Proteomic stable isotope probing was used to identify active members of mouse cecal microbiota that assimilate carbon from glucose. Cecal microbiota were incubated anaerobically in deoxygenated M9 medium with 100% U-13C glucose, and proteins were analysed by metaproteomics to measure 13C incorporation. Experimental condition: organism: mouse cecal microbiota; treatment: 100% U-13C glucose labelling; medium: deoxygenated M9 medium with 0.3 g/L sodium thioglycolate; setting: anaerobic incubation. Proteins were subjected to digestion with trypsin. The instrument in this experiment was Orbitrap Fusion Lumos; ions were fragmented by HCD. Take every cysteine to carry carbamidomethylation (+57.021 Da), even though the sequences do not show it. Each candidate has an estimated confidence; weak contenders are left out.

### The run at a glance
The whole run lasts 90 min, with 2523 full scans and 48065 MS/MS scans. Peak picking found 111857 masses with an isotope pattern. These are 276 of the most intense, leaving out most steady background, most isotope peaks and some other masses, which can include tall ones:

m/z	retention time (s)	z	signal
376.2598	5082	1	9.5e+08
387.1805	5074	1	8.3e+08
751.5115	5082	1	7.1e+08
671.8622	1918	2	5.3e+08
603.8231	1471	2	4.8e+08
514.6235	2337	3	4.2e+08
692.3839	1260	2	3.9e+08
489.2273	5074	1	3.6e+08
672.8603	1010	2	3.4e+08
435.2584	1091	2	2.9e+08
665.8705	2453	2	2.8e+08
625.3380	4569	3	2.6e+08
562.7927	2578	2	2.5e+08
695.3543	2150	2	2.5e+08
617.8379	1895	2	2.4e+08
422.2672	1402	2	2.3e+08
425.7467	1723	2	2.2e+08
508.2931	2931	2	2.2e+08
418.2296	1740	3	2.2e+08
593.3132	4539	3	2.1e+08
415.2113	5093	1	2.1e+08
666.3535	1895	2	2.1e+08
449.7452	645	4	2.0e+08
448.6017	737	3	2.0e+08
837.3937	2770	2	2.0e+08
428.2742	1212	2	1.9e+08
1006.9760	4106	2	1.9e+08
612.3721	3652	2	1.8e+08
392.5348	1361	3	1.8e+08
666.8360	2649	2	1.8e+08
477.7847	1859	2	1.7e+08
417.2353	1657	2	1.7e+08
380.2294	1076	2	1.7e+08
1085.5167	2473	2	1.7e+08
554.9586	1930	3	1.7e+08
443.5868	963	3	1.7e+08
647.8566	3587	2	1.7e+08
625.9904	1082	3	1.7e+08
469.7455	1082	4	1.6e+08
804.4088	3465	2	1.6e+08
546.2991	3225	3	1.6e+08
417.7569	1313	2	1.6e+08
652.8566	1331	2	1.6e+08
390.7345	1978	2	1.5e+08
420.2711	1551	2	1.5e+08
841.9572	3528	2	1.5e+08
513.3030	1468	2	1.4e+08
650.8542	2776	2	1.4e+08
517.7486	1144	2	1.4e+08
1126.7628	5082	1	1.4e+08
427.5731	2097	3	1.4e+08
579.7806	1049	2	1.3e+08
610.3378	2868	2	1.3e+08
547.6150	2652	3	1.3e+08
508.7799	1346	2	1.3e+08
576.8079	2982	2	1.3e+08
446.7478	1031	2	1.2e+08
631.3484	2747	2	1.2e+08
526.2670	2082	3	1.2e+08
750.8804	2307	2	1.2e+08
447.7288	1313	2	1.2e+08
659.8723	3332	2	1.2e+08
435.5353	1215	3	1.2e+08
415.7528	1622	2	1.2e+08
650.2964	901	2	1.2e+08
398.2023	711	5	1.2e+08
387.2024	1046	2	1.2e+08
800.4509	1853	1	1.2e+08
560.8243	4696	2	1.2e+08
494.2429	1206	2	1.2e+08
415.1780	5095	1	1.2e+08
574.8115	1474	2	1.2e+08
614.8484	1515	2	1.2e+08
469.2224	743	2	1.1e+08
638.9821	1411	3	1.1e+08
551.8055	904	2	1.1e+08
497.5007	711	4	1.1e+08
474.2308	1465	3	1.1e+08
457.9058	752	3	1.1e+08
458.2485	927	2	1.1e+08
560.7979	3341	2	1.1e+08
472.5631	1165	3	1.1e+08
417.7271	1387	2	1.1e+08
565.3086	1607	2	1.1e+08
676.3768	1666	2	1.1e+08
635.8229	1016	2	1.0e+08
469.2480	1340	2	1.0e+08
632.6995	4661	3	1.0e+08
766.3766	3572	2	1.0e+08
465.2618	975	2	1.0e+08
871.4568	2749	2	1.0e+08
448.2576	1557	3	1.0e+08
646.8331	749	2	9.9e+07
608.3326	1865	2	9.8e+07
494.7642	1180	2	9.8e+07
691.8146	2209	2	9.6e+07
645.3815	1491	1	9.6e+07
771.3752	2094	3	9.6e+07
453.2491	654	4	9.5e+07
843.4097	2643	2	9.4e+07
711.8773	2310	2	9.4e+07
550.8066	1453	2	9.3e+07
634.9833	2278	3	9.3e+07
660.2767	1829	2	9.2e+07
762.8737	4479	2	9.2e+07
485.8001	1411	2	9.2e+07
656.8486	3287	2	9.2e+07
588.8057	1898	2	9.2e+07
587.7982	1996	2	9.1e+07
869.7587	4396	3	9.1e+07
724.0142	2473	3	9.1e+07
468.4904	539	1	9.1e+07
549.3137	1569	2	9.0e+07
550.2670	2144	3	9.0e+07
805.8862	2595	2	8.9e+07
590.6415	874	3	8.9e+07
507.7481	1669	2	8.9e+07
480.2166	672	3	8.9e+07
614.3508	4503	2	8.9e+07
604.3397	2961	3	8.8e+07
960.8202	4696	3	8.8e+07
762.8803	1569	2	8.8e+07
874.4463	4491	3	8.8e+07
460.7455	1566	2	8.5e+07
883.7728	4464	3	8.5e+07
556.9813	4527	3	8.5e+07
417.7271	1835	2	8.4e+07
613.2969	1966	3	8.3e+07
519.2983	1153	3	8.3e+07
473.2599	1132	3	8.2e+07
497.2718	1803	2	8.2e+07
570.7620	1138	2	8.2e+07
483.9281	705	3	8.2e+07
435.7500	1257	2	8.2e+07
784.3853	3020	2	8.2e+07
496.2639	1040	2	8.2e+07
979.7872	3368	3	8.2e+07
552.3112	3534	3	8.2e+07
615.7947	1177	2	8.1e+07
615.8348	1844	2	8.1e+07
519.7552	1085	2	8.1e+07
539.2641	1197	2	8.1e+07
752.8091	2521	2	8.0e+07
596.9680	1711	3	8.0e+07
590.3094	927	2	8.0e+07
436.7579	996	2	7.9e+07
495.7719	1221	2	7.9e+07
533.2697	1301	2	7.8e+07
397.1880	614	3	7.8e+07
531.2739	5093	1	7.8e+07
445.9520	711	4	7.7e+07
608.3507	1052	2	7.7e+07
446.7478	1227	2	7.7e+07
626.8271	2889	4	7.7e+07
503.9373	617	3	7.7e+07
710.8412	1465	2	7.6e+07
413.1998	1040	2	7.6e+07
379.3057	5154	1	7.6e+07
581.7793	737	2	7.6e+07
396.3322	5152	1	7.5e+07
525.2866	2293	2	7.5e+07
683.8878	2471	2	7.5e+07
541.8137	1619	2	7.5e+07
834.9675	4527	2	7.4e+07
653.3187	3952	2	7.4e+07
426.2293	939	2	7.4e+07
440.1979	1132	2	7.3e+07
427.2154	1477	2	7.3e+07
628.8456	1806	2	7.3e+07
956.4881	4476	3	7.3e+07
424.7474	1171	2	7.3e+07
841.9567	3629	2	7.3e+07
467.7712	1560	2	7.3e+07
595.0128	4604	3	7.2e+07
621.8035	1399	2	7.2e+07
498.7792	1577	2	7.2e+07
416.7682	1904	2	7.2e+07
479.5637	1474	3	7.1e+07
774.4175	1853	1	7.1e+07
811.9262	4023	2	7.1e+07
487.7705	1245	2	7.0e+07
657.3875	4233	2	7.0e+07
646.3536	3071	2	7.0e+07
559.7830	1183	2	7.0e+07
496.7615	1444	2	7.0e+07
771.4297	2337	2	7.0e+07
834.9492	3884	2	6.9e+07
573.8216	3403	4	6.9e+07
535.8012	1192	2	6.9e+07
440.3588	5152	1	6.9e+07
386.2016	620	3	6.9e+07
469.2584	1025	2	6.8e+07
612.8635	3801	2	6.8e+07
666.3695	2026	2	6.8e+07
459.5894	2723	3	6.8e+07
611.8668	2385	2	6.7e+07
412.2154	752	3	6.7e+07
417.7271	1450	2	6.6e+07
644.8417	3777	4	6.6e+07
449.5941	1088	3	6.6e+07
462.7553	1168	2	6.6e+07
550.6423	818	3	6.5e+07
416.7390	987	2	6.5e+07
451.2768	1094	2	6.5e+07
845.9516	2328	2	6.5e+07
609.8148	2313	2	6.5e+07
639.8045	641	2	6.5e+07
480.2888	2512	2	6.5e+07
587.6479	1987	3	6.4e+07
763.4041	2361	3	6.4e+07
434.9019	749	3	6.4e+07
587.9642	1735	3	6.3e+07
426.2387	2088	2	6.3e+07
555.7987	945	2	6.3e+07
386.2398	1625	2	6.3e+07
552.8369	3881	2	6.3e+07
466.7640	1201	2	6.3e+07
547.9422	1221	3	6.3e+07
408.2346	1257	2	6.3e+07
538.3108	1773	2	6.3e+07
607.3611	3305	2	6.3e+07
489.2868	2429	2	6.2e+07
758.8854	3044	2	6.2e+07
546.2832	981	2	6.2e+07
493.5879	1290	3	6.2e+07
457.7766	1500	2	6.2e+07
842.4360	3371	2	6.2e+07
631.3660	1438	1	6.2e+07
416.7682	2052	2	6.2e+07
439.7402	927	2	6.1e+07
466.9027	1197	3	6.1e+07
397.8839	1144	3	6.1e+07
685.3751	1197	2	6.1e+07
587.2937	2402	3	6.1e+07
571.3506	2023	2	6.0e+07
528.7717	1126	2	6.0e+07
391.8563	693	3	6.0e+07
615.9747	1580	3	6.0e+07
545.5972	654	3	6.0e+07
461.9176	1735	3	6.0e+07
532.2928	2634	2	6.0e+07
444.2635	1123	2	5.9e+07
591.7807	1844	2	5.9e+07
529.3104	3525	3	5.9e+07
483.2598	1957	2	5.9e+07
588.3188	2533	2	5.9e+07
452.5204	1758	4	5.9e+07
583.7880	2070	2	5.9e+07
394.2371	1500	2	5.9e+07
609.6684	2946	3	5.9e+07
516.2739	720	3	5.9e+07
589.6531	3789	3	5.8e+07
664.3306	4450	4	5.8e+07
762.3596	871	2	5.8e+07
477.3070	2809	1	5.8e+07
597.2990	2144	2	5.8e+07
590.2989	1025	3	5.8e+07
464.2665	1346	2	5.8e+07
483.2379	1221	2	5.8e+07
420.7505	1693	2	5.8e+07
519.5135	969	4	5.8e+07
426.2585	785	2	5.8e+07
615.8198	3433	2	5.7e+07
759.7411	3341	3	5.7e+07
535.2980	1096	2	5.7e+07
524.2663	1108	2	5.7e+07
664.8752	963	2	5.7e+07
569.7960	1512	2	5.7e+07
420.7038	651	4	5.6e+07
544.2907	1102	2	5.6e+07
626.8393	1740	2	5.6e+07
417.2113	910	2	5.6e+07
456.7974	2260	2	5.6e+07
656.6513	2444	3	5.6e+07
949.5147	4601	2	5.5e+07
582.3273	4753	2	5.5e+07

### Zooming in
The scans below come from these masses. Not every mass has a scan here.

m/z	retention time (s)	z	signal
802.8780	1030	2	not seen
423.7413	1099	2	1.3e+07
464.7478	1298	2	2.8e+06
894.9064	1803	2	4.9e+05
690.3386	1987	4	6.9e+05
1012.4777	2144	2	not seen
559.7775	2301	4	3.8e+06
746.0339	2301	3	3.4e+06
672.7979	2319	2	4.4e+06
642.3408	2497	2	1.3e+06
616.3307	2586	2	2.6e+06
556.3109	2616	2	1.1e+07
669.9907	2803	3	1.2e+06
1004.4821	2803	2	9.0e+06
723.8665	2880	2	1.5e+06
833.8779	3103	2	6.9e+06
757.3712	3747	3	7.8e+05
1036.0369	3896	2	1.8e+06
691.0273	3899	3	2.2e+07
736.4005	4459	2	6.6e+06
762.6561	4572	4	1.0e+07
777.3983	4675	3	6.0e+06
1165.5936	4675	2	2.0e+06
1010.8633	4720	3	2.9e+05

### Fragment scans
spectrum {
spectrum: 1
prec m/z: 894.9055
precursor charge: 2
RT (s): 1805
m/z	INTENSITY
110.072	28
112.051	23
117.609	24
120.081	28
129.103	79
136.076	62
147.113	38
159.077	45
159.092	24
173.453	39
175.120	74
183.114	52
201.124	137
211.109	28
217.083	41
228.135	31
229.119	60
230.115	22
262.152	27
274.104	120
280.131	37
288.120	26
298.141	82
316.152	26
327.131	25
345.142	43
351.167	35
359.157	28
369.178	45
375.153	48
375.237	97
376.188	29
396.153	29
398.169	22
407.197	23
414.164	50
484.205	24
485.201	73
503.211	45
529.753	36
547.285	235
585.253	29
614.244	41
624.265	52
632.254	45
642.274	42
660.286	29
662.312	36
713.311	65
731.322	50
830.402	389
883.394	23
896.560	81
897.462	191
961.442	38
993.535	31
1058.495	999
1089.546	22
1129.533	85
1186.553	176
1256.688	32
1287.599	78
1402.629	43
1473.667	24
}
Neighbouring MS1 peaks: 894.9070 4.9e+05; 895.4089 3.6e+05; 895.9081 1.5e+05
Matched peaks: 175.12 is y1 +R; 262.15 is y2 +S; 375.24 is y3 +L; 547.29 is y5 +GD; 662.31 is y6 +D; 830.40 is y8 +PA; 961.44 is y9 +M; 1058.50 is y10 +P; 529.75 is y10++; 1129.53 is y11 +A; 1186.55 is y12 +G; 1287.60 is y13 +T; 1402.63 is y14 +D; 1473.67 is y15 +A; 229.12 is b2 +EV; 316.15 is b3 +S; 660.29 is b7; 731.32 is b8 +A; 211.11 is b2-H2O; 298.14 is b3-H2O; 369.18 is b4-H2O; 484.21 is b5-H2O; 585.25 is b6-H2O; 642.27 is b7-H2O; 713.31 is b8-H2O; 201.12 is a2; 159.08 is internal SA; 217.08 is internal DT; 230.12 is internal TGA; 274.10 is internal SAD; 288.12 is internal ADT; 345.14 is internal ADTG; 375.15 is internal SADT
Best candidate: EVSADTGAPMPADGDLSR
Reliability: 0.99
Next best: none

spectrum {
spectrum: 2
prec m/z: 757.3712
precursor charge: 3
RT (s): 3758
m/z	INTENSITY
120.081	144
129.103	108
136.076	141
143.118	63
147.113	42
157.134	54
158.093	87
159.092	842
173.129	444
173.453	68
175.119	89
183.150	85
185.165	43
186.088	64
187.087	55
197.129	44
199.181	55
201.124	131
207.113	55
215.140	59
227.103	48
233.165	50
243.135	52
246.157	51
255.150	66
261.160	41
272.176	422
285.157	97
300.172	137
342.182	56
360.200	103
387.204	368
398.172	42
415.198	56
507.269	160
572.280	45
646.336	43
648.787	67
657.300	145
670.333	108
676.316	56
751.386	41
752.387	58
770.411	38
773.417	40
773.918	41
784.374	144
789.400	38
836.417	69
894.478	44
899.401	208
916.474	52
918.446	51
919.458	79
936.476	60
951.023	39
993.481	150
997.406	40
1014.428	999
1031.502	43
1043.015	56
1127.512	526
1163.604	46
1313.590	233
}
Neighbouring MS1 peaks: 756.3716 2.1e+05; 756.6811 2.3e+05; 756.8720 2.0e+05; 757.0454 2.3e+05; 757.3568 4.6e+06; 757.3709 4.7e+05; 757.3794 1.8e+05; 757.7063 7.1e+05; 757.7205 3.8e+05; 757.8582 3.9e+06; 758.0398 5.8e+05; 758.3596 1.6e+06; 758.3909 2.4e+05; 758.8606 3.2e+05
Matched peaks: 147.11 is y1 +K; 836.42 is y8; 770.41 is y14++; 993.48 is y18++; 1043.02 is y19++ +V; 186.09 is b2 +NA; 285.16 is b3 +V; 342.18 is b4 +G; 129.10 is y1-H2O; 158.09 is a2; 120.08 is imm. F; 136.08 is imm. Y
Best candidate: NAVGEEMDAYIIKPVGFDSSK
Reliability: 0.70
Next best: anything else - 0.30

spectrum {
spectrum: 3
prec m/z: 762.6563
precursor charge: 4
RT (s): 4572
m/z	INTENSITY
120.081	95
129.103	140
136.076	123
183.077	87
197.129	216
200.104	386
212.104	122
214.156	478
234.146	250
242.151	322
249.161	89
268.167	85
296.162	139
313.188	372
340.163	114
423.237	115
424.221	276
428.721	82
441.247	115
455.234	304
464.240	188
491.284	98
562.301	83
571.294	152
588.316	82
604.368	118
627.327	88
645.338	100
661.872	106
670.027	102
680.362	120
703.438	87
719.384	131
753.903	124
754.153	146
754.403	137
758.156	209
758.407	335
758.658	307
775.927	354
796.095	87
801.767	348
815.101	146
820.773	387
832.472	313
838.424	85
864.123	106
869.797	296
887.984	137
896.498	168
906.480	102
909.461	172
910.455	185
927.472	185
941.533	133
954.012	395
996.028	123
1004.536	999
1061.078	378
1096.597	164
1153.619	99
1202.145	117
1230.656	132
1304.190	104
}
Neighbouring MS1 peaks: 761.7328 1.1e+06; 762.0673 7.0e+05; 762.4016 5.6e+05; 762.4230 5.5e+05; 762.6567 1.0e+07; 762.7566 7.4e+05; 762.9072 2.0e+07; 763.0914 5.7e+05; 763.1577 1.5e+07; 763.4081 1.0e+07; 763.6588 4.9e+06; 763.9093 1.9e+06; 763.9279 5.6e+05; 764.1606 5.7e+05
Matched peaks: 234.15 is y2 +SK; 491.28 is y4 +KE; 604.37 is y5 +L; 703.44 is y6 +V; 661.87 is y11++; 719.38 is y12++ +D; 775.93 is y13++ +I; 896.50 is y15++ +QI; 954.01 is y16++ +D; 1004.54 is y17++ +T; 670.03 is y17+++; 1061.08 is y18++ +L; 1096.60 is y19++ +A; 1153.62 is y20++ +N; 1202.15 is y21++ +P; 801.77 is y21+++; 1230.66 is y22++ +G; 820.77 is y22+++; 1304.19 is y23++ +F; 869.80 is y23+++; 242.15 is b2 +QL; 313.19 is b3 +A; 441.25 is b4 +Q; 588.32 is b5 +F; 645.34 is b6 +G; 927.47 is b9 +PNA; 129.10 is y1-H2O; 887.98 is y15-NH3++; 996.03 is y17-NH3++; 296.16 is b3-NH3; 423.24 is b4-H2O; 424.22 is b4-NH3; 571.29 is b5-NH3; 627.33 is b6-H2O; 838.42 is b8-H2O; 909.46 is b9-H2O; 214.16 is a2; 758.16 is p-H2O++++; 758.41 is p-NH3++++; 200.10 is internal AQ; 212.10 is internal PN; 340.16 is internal GPNA; 120.08 is imm. F; 136.08 is imm. Y; 758.66 is p-NH3++++ isotope
Best candidate: QLAQFGPNALTDQIIDKYAQEVLKESK
Reliability: 0.99
Next best: none

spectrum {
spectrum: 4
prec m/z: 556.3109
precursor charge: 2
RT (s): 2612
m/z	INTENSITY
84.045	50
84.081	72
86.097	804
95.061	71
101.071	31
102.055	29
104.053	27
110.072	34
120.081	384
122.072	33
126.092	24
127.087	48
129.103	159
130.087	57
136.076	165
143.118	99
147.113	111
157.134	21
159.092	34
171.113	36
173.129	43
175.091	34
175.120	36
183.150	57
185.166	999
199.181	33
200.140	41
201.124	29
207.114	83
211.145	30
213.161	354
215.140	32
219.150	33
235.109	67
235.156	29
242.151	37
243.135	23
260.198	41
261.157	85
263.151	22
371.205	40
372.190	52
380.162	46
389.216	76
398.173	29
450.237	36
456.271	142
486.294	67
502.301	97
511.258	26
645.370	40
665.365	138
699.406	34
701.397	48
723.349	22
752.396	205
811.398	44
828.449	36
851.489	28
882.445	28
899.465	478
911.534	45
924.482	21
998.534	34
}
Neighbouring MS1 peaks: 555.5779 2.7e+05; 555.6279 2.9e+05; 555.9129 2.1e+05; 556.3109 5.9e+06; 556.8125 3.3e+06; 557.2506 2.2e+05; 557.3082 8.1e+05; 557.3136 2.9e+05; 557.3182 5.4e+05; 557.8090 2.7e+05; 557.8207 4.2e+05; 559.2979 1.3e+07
Matched peaks: 147.11 is y1 +K; 261.16 is y2 +N; 389.22 is y3 +Q; 502.30 is y4 +L; 665.37 is y5 +Y; 752.40 is y6 +S; 899.47 is y7 +F; 450.24 is y7++; 998.53 is y8 +V; 213.16 is b2 +LV; 129.10 is y1-H2O; 130.09 is y1-NH3; 371.21 is y3-H2O; 372.19 is y3-NH3; 882.45 is y7-NH3; 185.17 is a2; 207.11 is internal FS-CO; 235.11 is internal FS; 242.15 is internal LQ; 380.16 is internal FSY-H2O; 398.17 is internal FSY; 511.26 is internal FSYL; 84.05 is imm. Q-NH3; 84.08 is imm. K-NH3; 86.10 is imm. L/I; 101.07 is imm. Q; 120.08 is imm. F; 136.08 is imm. Y
Best candidate: LVFSYLQNK
Reliability: 0.99
Next best: none

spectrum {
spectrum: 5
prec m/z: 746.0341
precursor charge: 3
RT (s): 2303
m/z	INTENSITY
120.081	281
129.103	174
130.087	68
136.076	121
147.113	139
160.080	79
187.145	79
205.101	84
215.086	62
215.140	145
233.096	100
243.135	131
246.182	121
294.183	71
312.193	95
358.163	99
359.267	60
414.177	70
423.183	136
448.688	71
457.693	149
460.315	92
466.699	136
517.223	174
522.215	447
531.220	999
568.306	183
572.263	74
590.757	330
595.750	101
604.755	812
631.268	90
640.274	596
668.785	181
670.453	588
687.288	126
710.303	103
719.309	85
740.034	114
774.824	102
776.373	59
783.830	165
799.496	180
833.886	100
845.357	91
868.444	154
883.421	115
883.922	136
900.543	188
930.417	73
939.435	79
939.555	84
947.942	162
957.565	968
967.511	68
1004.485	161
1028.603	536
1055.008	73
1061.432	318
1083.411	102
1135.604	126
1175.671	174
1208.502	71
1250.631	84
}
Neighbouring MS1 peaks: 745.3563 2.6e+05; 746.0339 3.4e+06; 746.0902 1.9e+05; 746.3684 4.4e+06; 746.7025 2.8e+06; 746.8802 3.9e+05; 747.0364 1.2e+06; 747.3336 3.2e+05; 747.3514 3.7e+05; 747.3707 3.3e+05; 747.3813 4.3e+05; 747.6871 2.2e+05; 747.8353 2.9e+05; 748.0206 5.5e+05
Matched peaks: 147.11 is y1 +K; 246.18 is y2 +V; 359.27 is y3 +I; 460.32 is y4 +T; 670.45 is y6 +PL; 799.50 is y7 +E; 900.54 is y8 +T; 957.57 is y9 +G; 1028.60 is y10 +A; 1175.67 is y11 +F; 572.26 is b4; 687.29 is b5 +D; 845.36 is b7 +GT; 423.18 is b7++; 466.70 is b8++ +S; 1061.43 is b9 +E; 531.22 is b9++; 1208.50 is b10 +F; 604.76 is b10++; 640.27 is b11++ +A; 668.79 is b12++ +G; 719.31 is b13++ +T; 783.83 is b14++ +E; 129.10 is y1-H2O; 130.09 is y1-NH3; 939.56 is y9-H2O; 414.18 is b7-H2O++; 457.69 is b8-H2O++; 522.22 is b9-H2O++; 595.75 is b10-H2O++; 631.27 is b11-H2O++; 710.30 is b13-H2O++; 774.82 is b14-H2O++; 930.42 is b17-H2O++; 740.03 is p-H2O+++; 187.15 is internal LT-CO; 215.14 is internal LT; 294.18 is internal PLT-H2O; 312.19 is internal PLT; 120.08 is imm. F; 136.08 is imm. Y
Best candidate: YRDHDGTSEFAGTEPLTIVK
Reliability: 0.99
Next best: none
Looks chimeric with: LEDPAVETSYIGAK (2+, m/z 746.88): 243.14 is b2; 358.16 is b3; 868.44 is y8; 967.51 is y9; 1135.60 is y11; 1250.63 is y12

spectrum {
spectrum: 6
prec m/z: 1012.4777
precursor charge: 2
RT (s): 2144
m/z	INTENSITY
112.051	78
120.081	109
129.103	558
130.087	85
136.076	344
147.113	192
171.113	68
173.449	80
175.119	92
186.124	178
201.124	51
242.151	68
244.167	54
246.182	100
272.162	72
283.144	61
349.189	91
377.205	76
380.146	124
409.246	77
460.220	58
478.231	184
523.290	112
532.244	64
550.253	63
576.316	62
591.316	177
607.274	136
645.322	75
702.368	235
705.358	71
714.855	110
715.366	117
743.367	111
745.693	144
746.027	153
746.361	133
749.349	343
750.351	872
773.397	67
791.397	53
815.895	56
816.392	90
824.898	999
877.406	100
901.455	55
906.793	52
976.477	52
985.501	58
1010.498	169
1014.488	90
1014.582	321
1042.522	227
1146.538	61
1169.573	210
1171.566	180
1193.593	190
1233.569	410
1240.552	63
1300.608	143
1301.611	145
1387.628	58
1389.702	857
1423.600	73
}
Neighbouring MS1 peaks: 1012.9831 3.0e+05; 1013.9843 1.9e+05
Matched peaks: 147.11 is y1 +K; 377.21 is y3 +TE; 702.37 is y6 +PEV; 1233.57 is y11; 171.11 is b2 +VA; 272.16 is b3 +T; 550.25 is b5 +YD; 791.40 is b7 +LQ; 129.10 is y1-H2O; 130.09 is y1-NH3; 1169.57 is y11-CH4SO; 532.24 is b5-H2O; 645.32 is b6-H2O; 244.17 is a3; 136.08 is imm. Y
Best candidate: VATYDLQPEM[+15.9949]SAPEVTEK
Reliability: 0.90
Next best: none

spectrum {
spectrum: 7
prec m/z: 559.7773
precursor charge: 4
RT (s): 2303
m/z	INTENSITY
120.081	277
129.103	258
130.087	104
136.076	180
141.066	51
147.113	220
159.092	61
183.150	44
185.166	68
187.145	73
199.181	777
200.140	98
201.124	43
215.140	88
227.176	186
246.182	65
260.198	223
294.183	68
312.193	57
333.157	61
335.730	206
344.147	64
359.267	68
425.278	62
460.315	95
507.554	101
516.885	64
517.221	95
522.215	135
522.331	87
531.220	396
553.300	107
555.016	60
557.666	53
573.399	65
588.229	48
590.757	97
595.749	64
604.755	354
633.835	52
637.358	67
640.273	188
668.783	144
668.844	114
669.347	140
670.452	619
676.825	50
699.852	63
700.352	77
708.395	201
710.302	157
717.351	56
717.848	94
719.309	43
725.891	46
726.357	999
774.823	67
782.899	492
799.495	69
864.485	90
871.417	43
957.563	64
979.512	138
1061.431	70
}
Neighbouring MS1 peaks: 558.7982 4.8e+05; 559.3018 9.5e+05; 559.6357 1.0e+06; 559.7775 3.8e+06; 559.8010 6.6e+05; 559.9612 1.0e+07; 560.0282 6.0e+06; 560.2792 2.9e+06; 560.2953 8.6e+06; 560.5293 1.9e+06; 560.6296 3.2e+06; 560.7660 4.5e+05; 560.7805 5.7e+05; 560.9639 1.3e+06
The same neutral mass as scan 5, at another charge and at about the same time. Shared peaks include that scan's b13++, y1, y2, y3, y4, y6, y7 and y9.
Matched peaks: 147.11 is y1 +K; 246.18 is y2 +V; 359.27 is y3 +I; 460.32 is y4 +T; 573.40 is y5 +L; 670.45 is y6 +P; 335.73 is y6++; 799.50 is y7 +E; 957.56 is y9 +GT; 344.15 is b5++; 1061.43 is b9; 531.22 is b9++; 604.76 is b10++ +F; 640.27 is b11++ +A; 668.78 is b12++ +G; 719.31 is b13++ +T; 129.10 is y1-H2O; 130.09 is y1-NH3; 522.22 is b9-H2O++; 595.75 is b10-H2O++; 710.30 is b13-H2O++; 774.82 is b14-H2O++; 294.18 is internal PLT-H2O; 312.19 is internal PLT; 425.28 is internal PLTI; 120.08 is imm. F; 136.08 is imm. Y
Best candidate: YRDHDGTSEFAGTEPLTIVK
Reliability: 0.99
Next best: none

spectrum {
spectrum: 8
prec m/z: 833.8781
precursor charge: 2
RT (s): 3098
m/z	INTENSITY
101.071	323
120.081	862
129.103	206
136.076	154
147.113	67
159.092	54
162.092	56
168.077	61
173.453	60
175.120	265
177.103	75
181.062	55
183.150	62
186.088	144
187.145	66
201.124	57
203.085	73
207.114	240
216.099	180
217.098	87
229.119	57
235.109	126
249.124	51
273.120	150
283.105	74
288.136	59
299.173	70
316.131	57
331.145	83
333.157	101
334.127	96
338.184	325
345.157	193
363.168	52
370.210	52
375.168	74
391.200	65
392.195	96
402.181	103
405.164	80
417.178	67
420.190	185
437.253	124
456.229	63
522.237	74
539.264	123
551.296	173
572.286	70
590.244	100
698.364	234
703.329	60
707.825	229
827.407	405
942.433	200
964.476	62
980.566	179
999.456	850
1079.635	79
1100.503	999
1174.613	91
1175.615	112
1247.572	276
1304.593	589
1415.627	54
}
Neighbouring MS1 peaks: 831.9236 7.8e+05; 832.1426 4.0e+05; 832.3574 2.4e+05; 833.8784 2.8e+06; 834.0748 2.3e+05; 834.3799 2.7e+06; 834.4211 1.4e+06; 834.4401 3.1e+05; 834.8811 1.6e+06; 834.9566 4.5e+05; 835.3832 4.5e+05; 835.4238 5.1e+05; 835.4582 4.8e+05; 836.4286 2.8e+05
Matched peaks: 175.12 is y1 +R; 338.18 is y2 +Y; 437.25 is y3 +V; 551.30 is y4 +N; 698.36 is y5 +F; 827.41 is y6 +E; 942.43 is y7 +D; 999.46 is y8 +G; 1100.50 is y9 +T; 1247.57 is y10 +F; 1304.59 is y11 +G; 235.11 is b2 +FS; 363.17 is b3 +Q; 420.19 is b4 +G; 1415.63 is y12-NH3; 707.83 is y12-H2O++; 217.10 is b2-H2O; 345.16 is b3-H2O; 402.18 is b4-H2O; 207.11 is a2; 392.20 is a4; 186.09 is internal QG; 216.10 is internal SQ; 249.12 is internal FT; 273.12 is internal SQG; 333.16 is internal QGF; 101.07 is imm. Q; 120.08 is imm. F; 136.08 is imm. Y
Best candidate: FSQGFTGDEFNVYR
Reliability: 0.99
Next best: none

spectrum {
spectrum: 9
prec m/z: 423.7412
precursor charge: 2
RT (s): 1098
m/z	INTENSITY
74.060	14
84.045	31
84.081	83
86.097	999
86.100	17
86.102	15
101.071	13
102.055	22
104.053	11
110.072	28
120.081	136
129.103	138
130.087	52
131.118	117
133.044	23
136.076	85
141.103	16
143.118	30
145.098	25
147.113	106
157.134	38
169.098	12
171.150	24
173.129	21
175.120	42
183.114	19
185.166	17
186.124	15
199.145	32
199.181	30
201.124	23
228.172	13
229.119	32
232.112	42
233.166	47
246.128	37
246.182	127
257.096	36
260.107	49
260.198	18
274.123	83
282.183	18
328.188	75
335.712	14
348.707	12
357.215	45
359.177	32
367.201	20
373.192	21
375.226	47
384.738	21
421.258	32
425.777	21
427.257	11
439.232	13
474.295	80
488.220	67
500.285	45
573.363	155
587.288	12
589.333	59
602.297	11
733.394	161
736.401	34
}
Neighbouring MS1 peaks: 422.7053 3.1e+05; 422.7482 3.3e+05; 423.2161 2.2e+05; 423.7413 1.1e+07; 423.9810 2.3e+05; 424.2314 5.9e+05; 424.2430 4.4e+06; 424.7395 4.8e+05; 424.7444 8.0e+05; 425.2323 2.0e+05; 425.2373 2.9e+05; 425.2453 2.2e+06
Matched peaks: 147.11 is y1 +K; 246.18 is y2 +V; 375.23 is y3 +E; 474.30 is y4 +V; 573.36 is y5 +V; 733.39 is y6 +C; 367.20 is y6++; 274.12 is b2 +IC; 373.19 is b3 +V; 129.10 is y1-H2O; 130.09 is y1-NH3; 228.17 is y2-H2O; 357.22 is y3-H2O; 246.13 is a2; 171.15 is internal VV-CO; 199.15 is internal VV; 201.12 is internal VE-CO; 229.12 is internal VE; 232.11 is internal CV-CO; 260.11 is internal CV; 328.19 is internal VVE; 359.18 is internal CVV; 427.26 is internal VVEV; 488.22 is internal CVVE; 84.05 is imm. E-H2O; 84.08 is imm. K-NH3; 86.10 is imm. L/I; 102.06 is imm. E; 133.04 is imm. C(cam)
Best candidate: ICVVEVK
Reliability: 0.90
Next best: none

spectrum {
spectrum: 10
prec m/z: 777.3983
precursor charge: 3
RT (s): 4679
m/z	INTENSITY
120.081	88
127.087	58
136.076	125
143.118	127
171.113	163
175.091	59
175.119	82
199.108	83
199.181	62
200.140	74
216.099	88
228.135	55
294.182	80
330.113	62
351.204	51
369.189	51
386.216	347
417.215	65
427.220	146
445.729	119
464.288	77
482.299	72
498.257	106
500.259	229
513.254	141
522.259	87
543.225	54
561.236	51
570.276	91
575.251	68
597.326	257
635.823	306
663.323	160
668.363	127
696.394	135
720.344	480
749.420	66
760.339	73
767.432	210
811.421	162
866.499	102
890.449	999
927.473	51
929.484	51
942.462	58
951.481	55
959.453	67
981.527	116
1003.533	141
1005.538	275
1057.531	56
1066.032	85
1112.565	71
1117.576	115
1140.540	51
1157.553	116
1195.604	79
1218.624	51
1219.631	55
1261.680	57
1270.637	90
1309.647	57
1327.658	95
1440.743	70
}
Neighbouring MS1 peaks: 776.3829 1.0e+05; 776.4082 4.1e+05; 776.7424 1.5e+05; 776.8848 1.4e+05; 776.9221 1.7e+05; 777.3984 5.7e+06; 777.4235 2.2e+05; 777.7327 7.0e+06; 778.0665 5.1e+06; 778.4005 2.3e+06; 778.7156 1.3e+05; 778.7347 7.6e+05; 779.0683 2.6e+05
Matched peaks: 175.12 is y1 +R; 386.22 is y3 +PN; 500.26 is y4 +N; 663.32 is y5 +Y; 720.34 is y6 +G; 890.45 is y8 +IG; 445.73 is y8++; 1003.53 is y9 +L; 1117.58 is y10 +N; 1218.62 is y11 +T; 171.11 is b2 +VA; 482.30 is b5 +PTI; 597.33 is b6 +D; 668.36 is b7 +A; 767.43 is b8 +V; 866.50 is b9 +V; 981.53 is b10 +D; 1112.57 is b11 +M; 1327.66 is b13 +TN; 1440.74 is b14 +L; 369.19 is y3-NH3; 760.34 is y7-NH3; 351.20 is b4-H2O; 464.29 is b5-H2O; 749.42 is b8-H2O; 1195.60 is b12-H2O; 1309.65 is b13-H2O; 143.12 is a2; 199.11 is internal PT; 200.14 is internal NL-CO; 216.10 is internal TN; 228.14 is internal NL; 427.22 is internal PTID; 498.26 is internal PTIDA; 136.08 is imm. Y; 1219.63 is y11 isotope
Best candidate: VAPTIDAVVDMTNLIGGYNPNR
Reliability: 0.99
Next best: none

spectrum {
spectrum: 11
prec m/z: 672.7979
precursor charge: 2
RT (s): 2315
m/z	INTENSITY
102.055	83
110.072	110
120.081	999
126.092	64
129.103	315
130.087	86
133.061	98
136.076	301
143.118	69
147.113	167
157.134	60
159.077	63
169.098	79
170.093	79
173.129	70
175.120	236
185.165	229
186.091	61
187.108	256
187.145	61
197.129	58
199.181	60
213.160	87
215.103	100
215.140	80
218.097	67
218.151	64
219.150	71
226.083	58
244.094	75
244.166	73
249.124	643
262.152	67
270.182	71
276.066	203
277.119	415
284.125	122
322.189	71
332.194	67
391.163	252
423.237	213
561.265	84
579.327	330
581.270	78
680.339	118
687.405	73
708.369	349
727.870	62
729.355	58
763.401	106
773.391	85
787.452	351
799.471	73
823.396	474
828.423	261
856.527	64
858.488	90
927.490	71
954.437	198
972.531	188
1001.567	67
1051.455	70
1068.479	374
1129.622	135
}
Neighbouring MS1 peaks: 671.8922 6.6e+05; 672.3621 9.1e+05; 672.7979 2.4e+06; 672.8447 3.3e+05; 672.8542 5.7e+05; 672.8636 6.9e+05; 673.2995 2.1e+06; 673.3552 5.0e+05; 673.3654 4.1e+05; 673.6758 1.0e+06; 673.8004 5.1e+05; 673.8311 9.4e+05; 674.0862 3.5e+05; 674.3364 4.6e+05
Matched peaks: 175.12 is y1 +R; 322.19 is y2 +F; 423.24 is y3 +T; 579.33 is y5 +GV; 708.37 is y6 +E; 823.40 is y7 +D; 954.44 is y8 +M; 1068.48 is y9 +N; 277.12 is b2 +FE; 391.16 is b3 +N; 1051.46 is y9-NH3; 249.12 is a2; 226.08 is internal EN-H2O; 244.09 is internal EN; 102.06 is imm. E; 120.08 is imm. F
Best candidate: FENMDEGVTFR
Reliability: 0.99
Next best: none

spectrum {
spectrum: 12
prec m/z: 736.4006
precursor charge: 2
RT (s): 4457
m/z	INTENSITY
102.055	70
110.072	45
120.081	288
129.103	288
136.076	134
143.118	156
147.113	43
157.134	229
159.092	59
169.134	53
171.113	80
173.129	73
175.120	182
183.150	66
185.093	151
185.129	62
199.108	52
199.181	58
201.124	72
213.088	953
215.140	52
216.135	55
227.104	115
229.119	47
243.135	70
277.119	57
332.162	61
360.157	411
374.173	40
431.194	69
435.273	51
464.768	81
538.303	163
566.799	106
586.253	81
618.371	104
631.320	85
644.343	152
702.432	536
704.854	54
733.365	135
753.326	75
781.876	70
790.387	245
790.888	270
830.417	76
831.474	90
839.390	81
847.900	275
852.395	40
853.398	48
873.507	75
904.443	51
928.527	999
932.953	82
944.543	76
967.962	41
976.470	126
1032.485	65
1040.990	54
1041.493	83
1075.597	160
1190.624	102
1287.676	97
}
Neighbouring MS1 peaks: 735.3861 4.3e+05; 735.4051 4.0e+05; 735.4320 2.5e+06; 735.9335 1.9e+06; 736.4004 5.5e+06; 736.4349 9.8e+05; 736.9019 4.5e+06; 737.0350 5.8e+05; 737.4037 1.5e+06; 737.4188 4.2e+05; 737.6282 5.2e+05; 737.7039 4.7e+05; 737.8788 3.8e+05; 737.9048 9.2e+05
Matched peaks: 175.12 is y1 +R; 435.27 is y3 +IF; 702.43 is y6 +PGI; 831.47 is y7 +E; 928.53 is y8 +P; 464.77 is y8++; 1075.60 is y9 +F; 538.30 is y9++; 1190.62 is y10 +D; 1287.68 is y11 +P; 644.34 is y11++; 185.13 is b2 +AI; 157.13 is a2; 360.16 is internal PDF; 374.17 is internal FPE; 586.25 is internal PDFPE; 102.06 is imm. E; 120.08 is imm. F
Best candidate: AIPDFPEPGIIFR
Reliability: 0.99
Next best: none

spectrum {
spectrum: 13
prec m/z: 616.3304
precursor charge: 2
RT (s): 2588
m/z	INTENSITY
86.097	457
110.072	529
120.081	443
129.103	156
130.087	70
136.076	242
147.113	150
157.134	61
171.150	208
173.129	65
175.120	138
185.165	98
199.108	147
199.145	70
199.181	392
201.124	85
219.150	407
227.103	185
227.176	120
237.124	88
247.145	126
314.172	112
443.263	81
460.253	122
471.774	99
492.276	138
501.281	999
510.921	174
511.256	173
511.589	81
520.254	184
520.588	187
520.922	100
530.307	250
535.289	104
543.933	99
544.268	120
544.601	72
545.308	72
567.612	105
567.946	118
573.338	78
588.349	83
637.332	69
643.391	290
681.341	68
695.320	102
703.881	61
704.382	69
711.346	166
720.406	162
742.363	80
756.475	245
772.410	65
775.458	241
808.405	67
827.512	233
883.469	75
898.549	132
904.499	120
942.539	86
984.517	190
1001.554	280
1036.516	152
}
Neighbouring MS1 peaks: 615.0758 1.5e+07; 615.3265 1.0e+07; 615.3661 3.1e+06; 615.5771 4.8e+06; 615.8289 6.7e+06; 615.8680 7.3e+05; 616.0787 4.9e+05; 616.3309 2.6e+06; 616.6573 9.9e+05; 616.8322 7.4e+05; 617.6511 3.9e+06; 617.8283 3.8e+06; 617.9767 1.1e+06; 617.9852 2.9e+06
Matched peaks: 147.11 is y1 +K; 460.25 is y4 +GQQ; 573.34 is y5 +I; 720.41 is y6 +F; 883.47 is y7 +Y; 984.52 is y8 +T; 247.15 is b2 +FV; 511.26 is b4 +TY; 129.10 is y1-H2O; 130.09 is y1-NH3; 219.15 is a2; 86.10 is imm. L/I; 120.08 is imm. F; 136.08 is imm. Y
Best candidate: FVTYFIGQQK via the M+1 peak
Reliability: 0.95
Next best: none

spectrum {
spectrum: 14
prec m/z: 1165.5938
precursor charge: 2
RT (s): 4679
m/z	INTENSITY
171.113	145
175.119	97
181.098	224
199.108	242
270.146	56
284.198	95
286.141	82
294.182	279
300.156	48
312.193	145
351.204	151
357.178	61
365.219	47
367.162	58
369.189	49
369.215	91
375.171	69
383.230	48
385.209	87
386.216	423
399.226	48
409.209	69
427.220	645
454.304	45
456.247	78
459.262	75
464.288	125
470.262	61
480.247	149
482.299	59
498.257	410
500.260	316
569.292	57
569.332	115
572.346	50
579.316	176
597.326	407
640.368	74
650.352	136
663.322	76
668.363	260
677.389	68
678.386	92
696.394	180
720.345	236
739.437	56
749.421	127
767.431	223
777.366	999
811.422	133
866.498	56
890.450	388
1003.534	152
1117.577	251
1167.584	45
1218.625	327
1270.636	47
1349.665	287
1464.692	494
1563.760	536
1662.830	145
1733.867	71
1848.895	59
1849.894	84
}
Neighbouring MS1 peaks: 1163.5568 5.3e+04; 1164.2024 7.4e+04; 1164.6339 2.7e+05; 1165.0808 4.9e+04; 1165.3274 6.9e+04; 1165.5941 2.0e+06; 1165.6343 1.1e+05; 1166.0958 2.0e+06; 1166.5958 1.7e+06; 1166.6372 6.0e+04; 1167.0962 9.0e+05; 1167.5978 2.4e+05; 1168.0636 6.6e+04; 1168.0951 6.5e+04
The same neutral mass as scan 10, at another charge and at about the same time. The peaks in common include that scan's y3, y4, y5, y6, y8, y9, y10 and y11.
Matched peaks: 175.12 is y1 +R; 386.22 is y3 +PN; 500.26 is y4 +N; 663.32 is y5 +Y; 720.35 is y6 +G; 777.37 is y7 +G; 890.45 is y8 +I; 1003.53 is y9 +L; 1117.58 is y10 +N; 1218.63 is y11 +T; 1349.67 is y12 +M; 1464.69 is y13 +D; 1563.76 is y14 +V; 1662.83 is y15 +V; 1733.87 is y16 +A; 1848.90 is y17 +D; 171.11 is b2 +VA; 369.22 is b4 +PT; 482.30 is b5 +I; 597.33 is b6 +D; 668.36 is b7 +A; 767.43 is b8 +V; 866.50 is b9 +V; 369.19 is y3-NH3; 351.20 is b4-H2O; 464.29 is b5-H2O; 579.32 is b6-H2O; 650.35 is b7-H2O; 749.42 is b8-H2O; 454.30 is a5; 569.33 is a6; 640.37 is a7; 739.44 is a8; 181.10 is internal PT-H2O; 199.11 is internal PT; 270.15 is internal APT; 284.20 is internal LIG; 286.14 is internal DAV; 294.18 is internal PTI-H2O; 300.16 is internal IDA; 312.19 is internal PTI; 383.23 is internal APTI; 385.21 is internal DAVV; 399.23 is internal IDAV; 427.22 is internal PTID; 498.26 is internal PTIDA; 1849.89 is y17 isotope
Best candidate: VAPTIDAVVDMTNLIGGYNPNR
Reliability: 0.99
Next best: none

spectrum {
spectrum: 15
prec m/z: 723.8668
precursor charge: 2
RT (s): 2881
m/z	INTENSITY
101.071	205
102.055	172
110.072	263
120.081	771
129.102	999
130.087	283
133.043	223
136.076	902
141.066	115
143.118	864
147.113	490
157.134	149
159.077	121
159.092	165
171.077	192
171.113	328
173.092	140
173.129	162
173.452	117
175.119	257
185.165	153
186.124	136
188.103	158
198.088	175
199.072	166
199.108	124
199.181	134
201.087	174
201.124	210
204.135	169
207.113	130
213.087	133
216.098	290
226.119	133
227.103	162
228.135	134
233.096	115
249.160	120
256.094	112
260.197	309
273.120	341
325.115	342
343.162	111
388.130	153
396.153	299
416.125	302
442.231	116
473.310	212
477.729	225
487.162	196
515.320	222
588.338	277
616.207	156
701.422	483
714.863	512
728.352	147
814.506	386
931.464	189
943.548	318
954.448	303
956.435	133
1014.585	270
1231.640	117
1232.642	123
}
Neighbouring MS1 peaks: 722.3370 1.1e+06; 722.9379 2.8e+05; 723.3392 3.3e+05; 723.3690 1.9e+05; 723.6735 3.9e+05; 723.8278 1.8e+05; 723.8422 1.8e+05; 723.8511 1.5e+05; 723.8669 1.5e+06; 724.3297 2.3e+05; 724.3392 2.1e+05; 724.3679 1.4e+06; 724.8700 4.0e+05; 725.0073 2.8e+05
Matched peaks: 147.11 is y1 +K; 260.20 is y2 +I; 473.31 is y4 +NV; 588.34 is y5 +D; 701.42 is y6 +L; 814.51 is y7 +I; 943.55 is y8 +E; 1014.59 is y9 +A; 1231.64 is y11 +GC; 216.10 is b2 +QS; 273.12 is b3 +G; 129.10 is y1-H2O; 130.09 is y1-NH3; 198.09 is b2-H2O; 199.07 is b2-NH3; 256.09 is b3-NH3; 416.13 is b4-NH3; 487.16 is b5-NH3; 616.21 is b6-NH3; 101.07 is a1; 188.10 is a2; 714.86 is p-H2O++; 343.16 is internal LDN; 442.23 is internal LDNV; 102.06 is imm. E; 133.04 is imm. C(cam); 1232.64 is y11 isotope
Best candidate: QSGCAEILDNVIK
Reliability: 0.99
Next best: none

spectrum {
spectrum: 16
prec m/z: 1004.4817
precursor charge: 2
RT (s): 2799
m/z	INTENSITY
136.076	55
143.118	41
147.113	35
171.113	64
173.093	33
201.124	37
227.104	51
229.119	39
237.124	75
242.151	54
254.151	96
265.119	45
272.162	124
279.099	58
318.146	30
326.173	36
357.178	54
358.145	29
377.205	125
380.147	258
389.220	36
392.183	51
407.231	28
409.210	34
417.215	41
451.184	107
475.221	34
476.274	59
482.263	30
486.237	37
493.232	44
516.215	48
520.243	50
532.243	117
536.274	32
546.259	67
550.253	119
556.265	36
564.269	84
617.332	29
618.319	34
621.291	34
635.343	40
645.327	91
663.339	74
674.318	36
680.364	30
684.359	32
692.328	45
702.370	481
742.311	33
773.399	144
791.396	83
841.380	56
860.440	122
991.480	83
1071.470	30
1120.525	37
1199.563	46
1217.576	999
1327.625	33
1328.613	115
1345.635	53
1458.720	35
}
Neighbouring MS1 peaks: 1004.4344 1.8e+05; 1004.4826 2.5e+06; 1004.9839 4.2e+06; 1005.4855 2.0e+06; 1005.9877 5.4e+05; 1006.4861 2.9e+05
Relative to scan 6, the neutral mass is about 15.99 Da lighter. Recurring here: that scan's b2, b3, b5, b7, y1, y3 and y6. Moved by the same mass: scan 6's y11 to 1217.58.
Matched peaks: 147.11 is y1 +K; 377.21 is y3 +TE; 476.27 is y4 +V; 702.37 is y6 +PE; 860.44 is y8 +SA; 991.48 is y9 +M; 1120.53 is y10 +E; 1217.58 is y11 +P; 1345.64 is y12 +Q; 1458.72 is y13 +L; 171.11 is b2 +VA; 272.16 is b3 +T; 550.25 is b5 +YD; 663.34 is b6 +L; 791.40 is b7 +Q; 684.36 is y6-H2O; 1199.56 is y11-H2O; 1327.63 is y12-H2O; 1328.61 is y12-NH3; 254.15 is b3-H2O; 417.22 is b4-H2O; 532.24 is b5-H2O; 645.33 is b6-H2O; 143.12 is a2; 635.34 is a6; 173.09 is internal AT; 201.12 is internal VT; 227.10 is internal PE; 229.12 is internal DL; 237.12 is internal TY-CO; 242.15 is internal LQ; 265.12 is internal TY; 279.10 is internal YD; 326.17 is internal PEV; 357.18 is internal DLQ; 358.15 is internal PEM; 380.15 is internal TYD; 392.18 is internal YDL; 451.18 is internal ATYD; 493.23 is internal TYDL; 516.22 is internal PEMSA; 520.24 is internal YDLQ; 556.27 is internal PEVTE; 136.08 is imm. Y
Best candidate: VATYDLQPEMSAPEVTEK
Reliability: 0.99
Next best: none

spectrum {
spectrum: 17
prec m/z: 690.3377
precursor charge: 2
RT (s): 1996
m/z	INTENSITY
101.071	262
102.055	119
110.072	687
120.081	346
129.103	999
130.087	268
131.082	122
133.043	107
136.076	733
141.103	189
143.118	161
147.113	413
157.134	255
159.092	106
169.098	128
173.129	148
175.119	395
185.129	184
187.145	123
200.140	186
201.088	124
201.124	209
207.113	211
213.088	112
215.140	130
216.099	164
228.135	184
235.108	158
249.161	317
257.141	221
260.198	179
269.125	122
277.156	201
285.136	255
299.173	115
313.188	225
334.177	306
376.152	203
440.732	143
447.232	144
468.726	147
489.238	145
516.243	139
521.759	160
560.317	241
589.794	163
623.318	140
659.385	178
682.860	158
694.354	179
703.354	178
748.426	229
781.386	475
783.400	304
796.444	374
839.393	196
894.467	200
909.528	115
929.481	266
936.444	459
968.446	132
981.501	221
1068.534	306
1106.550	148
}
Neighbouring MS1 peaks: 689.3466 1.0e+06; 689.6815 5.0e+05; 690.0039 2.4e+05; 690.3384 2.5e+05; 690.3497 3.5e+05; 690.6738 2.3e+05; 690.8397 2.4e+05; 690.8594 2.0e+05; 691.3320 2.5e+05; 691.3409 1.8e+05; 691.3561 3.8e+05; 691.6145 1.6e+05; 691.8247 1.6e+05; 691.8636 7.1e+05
Matched peaks: none made
Best candidate: unknown
A peptide near this m/z would explain some peaks: LAQSSLSAATFER (2+, m/z 690.86): 175.12 is y1; 185.13 is b2; 313.19 is b3; 623.32 is y5; 694.35 is y6; 781.39 is y7; 894.47 is y8; 981.50 is y9; 1068.53 is y10

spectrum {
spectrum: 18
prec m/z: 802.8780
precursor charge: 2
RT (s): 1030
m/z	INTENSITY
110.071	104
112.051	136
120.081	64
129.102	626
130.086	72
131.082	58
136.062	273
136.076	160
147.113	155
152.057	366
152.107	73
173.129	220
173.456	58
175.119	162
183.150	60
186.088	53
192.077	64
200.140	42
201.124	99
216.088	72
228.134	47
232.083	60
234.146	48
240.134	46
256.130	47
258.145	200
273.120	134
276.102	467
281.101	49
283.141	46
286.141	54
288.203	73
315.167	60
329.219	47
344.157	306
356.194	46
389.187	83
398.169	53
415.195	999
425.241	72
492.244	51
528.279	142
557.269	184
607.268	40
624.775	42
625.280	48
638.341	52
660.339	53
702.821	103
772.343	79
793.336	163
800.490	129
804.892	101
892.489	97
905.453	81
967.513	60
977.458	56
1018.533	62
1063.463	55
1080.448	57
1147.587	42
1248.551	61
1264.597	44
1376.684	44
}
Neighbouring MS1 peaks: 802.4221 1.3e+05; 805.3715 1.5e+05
Matched peaks: 147.11 is y1 +K; 772.34 is y6; 1063.46 is y8 +YQ; 1248.55 is y10 +GQ; 624.78 is y10++; 702.82 is y12++ +GV; 201.12 is b2 +SI; 258.15 is b3 +G; 129.10 is y1-H2O; 130.09 is y1-NH3; 240.13 is b3-H2O; 173.13 is a2; 110.07 is imm. H; 136.08 is imm. Y; 625.28 is y10++ isotope
Best candidate: SIGVGQYQHDMNQK
Reliability: 0.90
Next best: none

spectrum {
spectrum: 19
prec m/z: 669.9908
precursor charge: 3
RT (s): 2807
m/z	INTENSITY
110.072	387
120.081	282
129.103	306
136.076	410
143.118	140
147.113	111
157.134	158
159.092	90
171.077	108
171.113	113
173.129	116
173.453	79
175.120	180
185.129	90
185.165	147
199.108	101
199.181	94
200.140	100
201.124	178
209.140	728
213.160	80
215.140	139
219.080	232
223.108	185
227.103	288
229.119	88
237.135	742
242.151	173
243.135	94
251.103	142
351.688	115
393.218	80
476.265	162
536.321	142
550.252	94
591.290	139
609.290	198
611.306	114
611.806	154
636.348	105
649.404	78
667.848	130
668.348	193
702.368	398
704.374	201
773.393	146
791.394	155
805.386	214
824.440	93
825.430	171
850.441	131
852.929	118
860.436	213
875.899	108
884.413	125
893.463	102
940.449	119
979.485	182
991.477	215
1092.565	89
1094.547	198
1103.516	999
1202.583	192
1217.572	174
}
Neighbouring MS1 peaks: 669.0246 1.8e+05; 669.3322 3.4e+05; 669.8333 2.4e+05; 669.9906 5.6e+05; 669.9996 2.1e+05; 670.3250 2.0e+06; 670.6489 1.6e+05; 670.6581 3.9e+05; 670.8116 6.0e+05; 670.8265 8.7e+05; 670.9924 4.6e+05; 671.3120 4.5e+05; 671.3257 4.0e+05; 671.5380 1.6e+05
The same neutral mass as scan 16, in a different charge state and at about the same time. The peaks in common include scan 16's b2, b5, b7, y1, y6, y8, y9 and y11.
Matched peaks: 147.11 is y1 +K; 702.37 is y6; 351.69 is y6++; 860.44 is y8 +SA; 991.48 is y9 +M; 1217.57 is y11 +PE; 609.29 is y11++; 171.11 is b2 +VA; 550.25 is b5 +TYD; 791.39 is b7 +LQ; 129.10 is y1-H2O; 143.12 is a2; 136.08 is imm. Y
Best candidate: VATYDLQPEMSAPEVTEK
Reliability: 0.99
Next best: none

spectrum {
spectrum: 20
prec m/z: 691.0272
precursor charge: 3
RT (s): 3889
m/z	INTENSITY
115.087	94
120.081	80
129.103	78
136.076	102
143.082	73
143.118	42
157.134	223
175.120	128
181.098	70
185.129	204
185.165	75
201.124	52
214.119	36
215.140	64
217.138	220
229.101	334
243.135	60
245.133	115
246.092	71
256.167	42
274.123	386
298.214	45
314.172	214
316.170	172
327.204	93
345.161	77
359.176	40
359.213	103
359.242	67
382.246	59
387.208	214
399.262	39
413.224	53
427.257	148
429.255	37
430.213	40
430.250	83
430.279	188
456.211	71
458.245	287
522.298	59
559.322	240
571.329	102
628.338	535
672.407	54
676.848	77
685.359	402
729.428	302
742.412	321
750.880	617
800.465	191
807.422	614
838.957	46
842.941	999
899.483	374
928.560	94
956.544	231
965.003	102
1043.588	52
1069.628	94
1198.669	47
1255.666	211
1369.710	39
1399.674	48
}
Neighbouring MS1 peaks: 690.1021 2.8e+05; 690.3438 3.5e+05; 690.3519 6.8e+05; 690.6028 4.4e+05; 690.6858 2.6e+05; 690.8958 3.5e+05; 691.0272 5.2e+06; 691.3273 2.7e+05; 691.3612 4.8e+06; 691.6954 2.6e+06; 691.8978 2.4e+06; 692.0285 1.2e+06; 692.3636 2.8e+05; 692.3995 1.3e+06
Matched peaks: 175.12 is y1 +R; 359.24 is y3 +AL; 430.28 is y4 +A; 559.32 is y5 +E; 672.41 is y6 +L; 729.43 is y7 +G; 800.47 is y8 +A; 928.56 is y9 +K; 1043.59 is y10 +D; 522.30 is y10++; 1255.67 is y12 +PD; 628.34 is y12++; 1369.71 is y13 +N; 685.36 is y13++; 750.88 is y14++ +M; 807.42 is y15++ +I; 842.94 is y16++ +A; 899.48 is y17++ +L; 965.00 is y18++ +M; 143.08 is b2 +AA; 274.12 is b3 +M; 387.21 is b4 +L; 458.25 is b5 +A; 571.33 is b6 +I; 1399.67 is b14; 676.85 is y13-NH3++; 115.09 is a2; 359.21 is a4; 430.25 is a5; 215.14 is internal LE-CO; 217.14 is internal ML-CO; 243.14 is internal LE; 245.13 is internal ML; 246.09 is internal MN; 256.17 is internal AAL; 298.21 is internal LAI; 316.17 is internal AML; 359.18 is internal IMN; 429.26 is internal MLAI; 430.21 is internal AIMN; 456.21 is internal PDDK
Best candidate: AAMLAIMNPDDKAGLEAALR
Reliability: 0.99
Next best: none
Looks chimeric with: ALEILTPEEIVR (2+, m/z 691.90): 185.13 is b2; 314.17 is b3; 427.26 is b4; 742.41 is y6; 956.54 is y8; 1069.63 is y9; 1198.67 is y10

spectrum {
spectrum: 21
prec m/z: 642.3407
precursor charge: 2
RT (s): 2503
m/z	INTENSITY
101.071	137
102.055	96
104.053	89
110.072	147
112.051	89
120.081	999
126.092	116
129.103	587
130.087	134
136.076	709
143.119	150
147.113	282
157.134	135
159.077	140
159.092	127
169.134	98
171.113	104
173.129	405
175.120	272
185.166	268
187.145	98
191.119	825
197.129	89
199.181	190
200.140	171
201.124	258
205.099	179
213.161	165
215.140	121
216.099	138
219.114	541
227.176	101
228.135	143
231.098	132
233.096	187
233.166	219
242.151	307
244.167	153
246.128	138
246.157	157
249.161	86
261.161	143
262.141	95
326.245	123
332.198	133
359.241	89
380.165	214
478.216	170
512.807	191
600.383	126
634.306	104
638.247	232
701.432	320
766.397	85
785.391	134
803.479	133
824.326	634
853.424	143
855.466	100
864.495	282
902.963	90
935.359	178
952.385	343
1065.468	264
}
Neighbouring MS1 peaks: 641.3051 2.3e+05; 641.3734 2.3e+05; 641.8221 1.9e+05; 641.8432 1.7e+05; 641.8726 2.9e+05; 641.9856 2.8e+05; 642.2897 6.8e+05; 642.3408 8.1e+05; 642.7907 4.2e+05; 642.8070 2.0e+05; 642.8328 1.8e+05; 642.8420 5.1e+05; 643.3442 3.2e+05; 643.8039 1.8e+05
Matched peaks: 175.12 is y1 +R; 246.16 is y2 +A; 359.24 is y3 +I; 600.38 is y5 +QL; 701.43 is y6 +T; 864.50 is y7 +Y; 205.10 is b2 +FG; 101.07 is imm. Q; 120.08 is imm. F; 136.08 is imm. Y
Best candidate: FGSQYTQLIAR
Reliability: 0.90
Next best: none

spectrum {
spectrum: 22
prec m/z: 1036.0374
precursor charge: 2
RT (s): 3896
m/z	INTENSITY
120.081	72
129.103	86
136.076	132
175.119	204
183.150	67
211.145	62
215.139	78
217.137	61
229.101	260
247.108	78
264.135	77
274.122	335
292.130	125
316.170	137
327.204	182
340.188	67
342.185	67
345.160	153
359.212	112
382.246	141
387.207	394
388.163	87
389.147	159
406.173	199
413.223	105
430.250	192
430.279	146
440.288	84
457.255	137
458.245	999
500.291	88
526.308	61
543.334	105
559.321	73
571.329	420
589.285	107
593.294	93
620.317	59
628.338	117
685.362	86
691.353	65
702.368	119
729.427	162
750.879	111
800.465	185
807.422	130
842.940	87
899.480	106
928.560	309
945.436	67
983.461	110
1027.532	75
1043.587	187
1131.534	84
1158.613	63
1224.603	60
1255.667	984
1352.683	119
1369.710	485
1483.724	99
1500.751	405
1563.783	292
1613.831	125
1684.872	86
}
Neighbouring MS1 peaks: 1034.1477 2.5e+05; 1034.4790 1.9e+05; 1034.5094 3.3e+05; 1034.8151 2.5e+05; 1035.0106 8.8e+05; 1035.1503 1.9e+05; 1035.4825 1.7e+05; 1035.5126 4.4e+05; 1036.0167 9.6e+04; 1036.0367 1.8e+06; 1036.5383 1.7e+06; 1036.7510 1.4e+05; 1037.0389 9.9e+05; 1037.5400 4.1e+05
The same neutral mass as scan 20, at another charge and at about the same time. Shared peaks include that scan's y12, y12++, y13, y13++, y14++, y15++, y16++ and y17++.
Matched peaks: 175.12 is y1 +R; 430.28 is y4 +AAL; 559.32 is y5 +E; 729.43 is y7 +GL; 800.47 is y8 +A; 928.56 is y9 +K; 1043.59 is y10 +D; 1158.61 is y11 +D; 1255.67 is y12 +P; 628.34 is y12++; 1369.71 is y13 +N; 685.36 is y13++; 1500.75 is y14 +M; 750.88 is y14++; 1613.83 is y15 +I; 807.42 is y15++; 1684.87 is y16 +A; 842.94 is y16++; 899.48 is y17++ +L; 274.12 is b3 +AAM; 387.21 is b4 +L; 458.25 is b5 +A; 571.33 is b6 +I; 702.37 is b7 +M; 1352.68 is y13-NH3; 1483.72 is y14-NH3; 359.21 is a4; 430.25 is a5; 543.33 is a6; 1027.53 is p-NH3++; 316.17 is internal AML
Best candidate: AAMLAIMNPDDKAGLEAALR
Reliability: 0.99
Next best: none
Looks chimeric with: QYNVPLEQIYEAYPNAR (2+, m/z 1034.51): 292.13 is b2; 406.17 is b3; 457.26 is y4; 620.32 is y5; 691.35 is y6; 983.46 is y8; 1224.60 is y10; 1563.78 is y13

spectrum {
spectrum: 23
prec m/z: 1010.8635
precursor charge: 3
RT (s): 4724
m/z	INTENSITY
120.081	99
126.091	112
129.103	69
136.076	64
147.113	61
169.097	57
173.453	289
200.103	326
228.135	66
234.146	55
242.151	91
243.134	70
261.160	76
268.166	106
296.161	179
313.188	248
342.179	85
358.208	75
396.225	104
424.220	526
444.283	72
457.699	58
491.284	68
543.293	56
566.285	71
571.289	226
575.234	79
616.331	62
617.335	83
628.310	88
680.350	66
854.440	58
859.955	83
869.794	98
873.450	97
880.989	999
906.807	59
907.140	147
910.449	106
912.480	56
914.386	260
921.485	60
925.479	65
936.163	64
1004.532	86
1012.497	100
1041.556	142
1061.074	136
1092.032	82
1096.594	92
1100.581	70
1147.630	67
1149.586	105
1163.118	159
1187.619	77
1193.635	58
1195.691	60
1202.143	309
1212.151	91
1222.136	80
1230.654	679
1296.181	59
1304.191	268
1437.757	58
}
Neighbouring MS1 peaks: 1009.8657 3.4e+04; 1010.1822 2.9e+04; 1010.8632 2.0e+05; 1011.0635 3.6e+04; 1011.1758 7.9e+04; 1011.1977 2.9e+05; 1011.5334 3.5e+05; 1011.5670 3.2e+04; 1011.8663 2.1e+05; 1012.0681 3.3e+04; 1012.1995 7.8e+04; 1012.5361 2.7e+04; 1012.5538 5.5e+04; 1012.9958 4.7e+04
Relative to scan 3, the neutral mass is about 17.03 Da lighter. Shared peaks include scan 3's y2, y4, y17++, y18++, y19++, y21++, y22++ and y23++. Shifted by that mass: scan 3's b3 to 296.16, b4 to 424.22, b5 to 571.29, b6 to 628.31, b9 to 910.45.
Matched peaks: 147.11 is y1 +K; 234.15 is y2 +S; 491.28 is y4 +KE; 1437.76 is y12; 1004.53 is y17++; 1061.07 is y18++ +L; 1096.59 is y19++ +A; 1202.14 is y21++ +PN; 1230.65 is y22++ +G; 1304.19 is y23++ +F; 912.48 is y24+++ +Q; 936.16 is y25+++ +A; 296.16 is b3 +[-17.0265]-QLA; 424.22 is b4 +Q; 571.29 is b5 +F; 628.31 is b6 +G; 910.45 is b9 +PNA; 129.10 is y1-H2O; 1193.64 is y21-NH3++; 1222.14 is y22-NH3++; 268.17 is a3; 396.23 is a4; 543.29 is a5; 313.19 is internal LAQ; 120.08 is imm. F; 136.08 is imm. Y
Best candidate: [-17.0265]-QLAQFGPNALTDQIIDKYAQEVLKESK
Reliability: 0.90
Next best: none

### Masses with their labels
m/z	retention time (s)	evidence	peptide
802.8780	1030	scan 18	SIGVGQYQHDMNQK
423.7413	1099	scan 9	ICVVEVK
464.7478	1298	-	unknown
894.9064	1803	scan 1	EVSADTGAPMPADGDLSR
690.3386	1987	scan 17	unknown
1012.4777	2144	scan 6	VATYDLQPEM[+15.9949]SAPEVTEK
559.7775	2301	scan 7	YRDHDGTSEFAGTEPLTIVK
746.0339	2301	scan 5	YRDHDGTSEFAGTEPLTIVK
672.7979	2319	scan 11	FENMDEGVTFR
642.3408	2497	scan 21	FGSQYTQLIAR
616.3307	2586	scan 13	FVTYFIGQQK via the M+1 peak
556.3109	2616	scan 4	LVFSYLQNK
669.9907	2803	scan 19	VATYDLQPEMSAPEVTEK
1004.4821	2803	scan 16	VATYDLQPEMSAPEVTEK
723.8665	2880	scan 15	QSGCAEILDNVIK
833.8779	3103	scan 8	FSQGFTGDEFNVYR
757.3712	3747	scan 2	NAVGEEMDAYIIKPVGFDSSK (uncertain)
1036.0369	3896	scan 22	AAMLAIMNPDDKAGLEAALR
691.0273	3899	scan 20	AAMLAIMNPDDKAGLEAALR
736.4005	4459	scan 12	AIPDFPEPGIIFR
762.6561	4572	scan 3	QLAQFGPNALTDQIIDKYAQEVLKESK
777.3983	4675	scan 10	VAPTIDAVVDMTNLIGGYNPNR
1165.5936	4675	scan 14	VAPTIDAVVDMTNLIGGYNPNR
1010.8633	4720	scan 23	[-17.0265]-QLAQFGPNALTDQIIDKYAQEVLKESK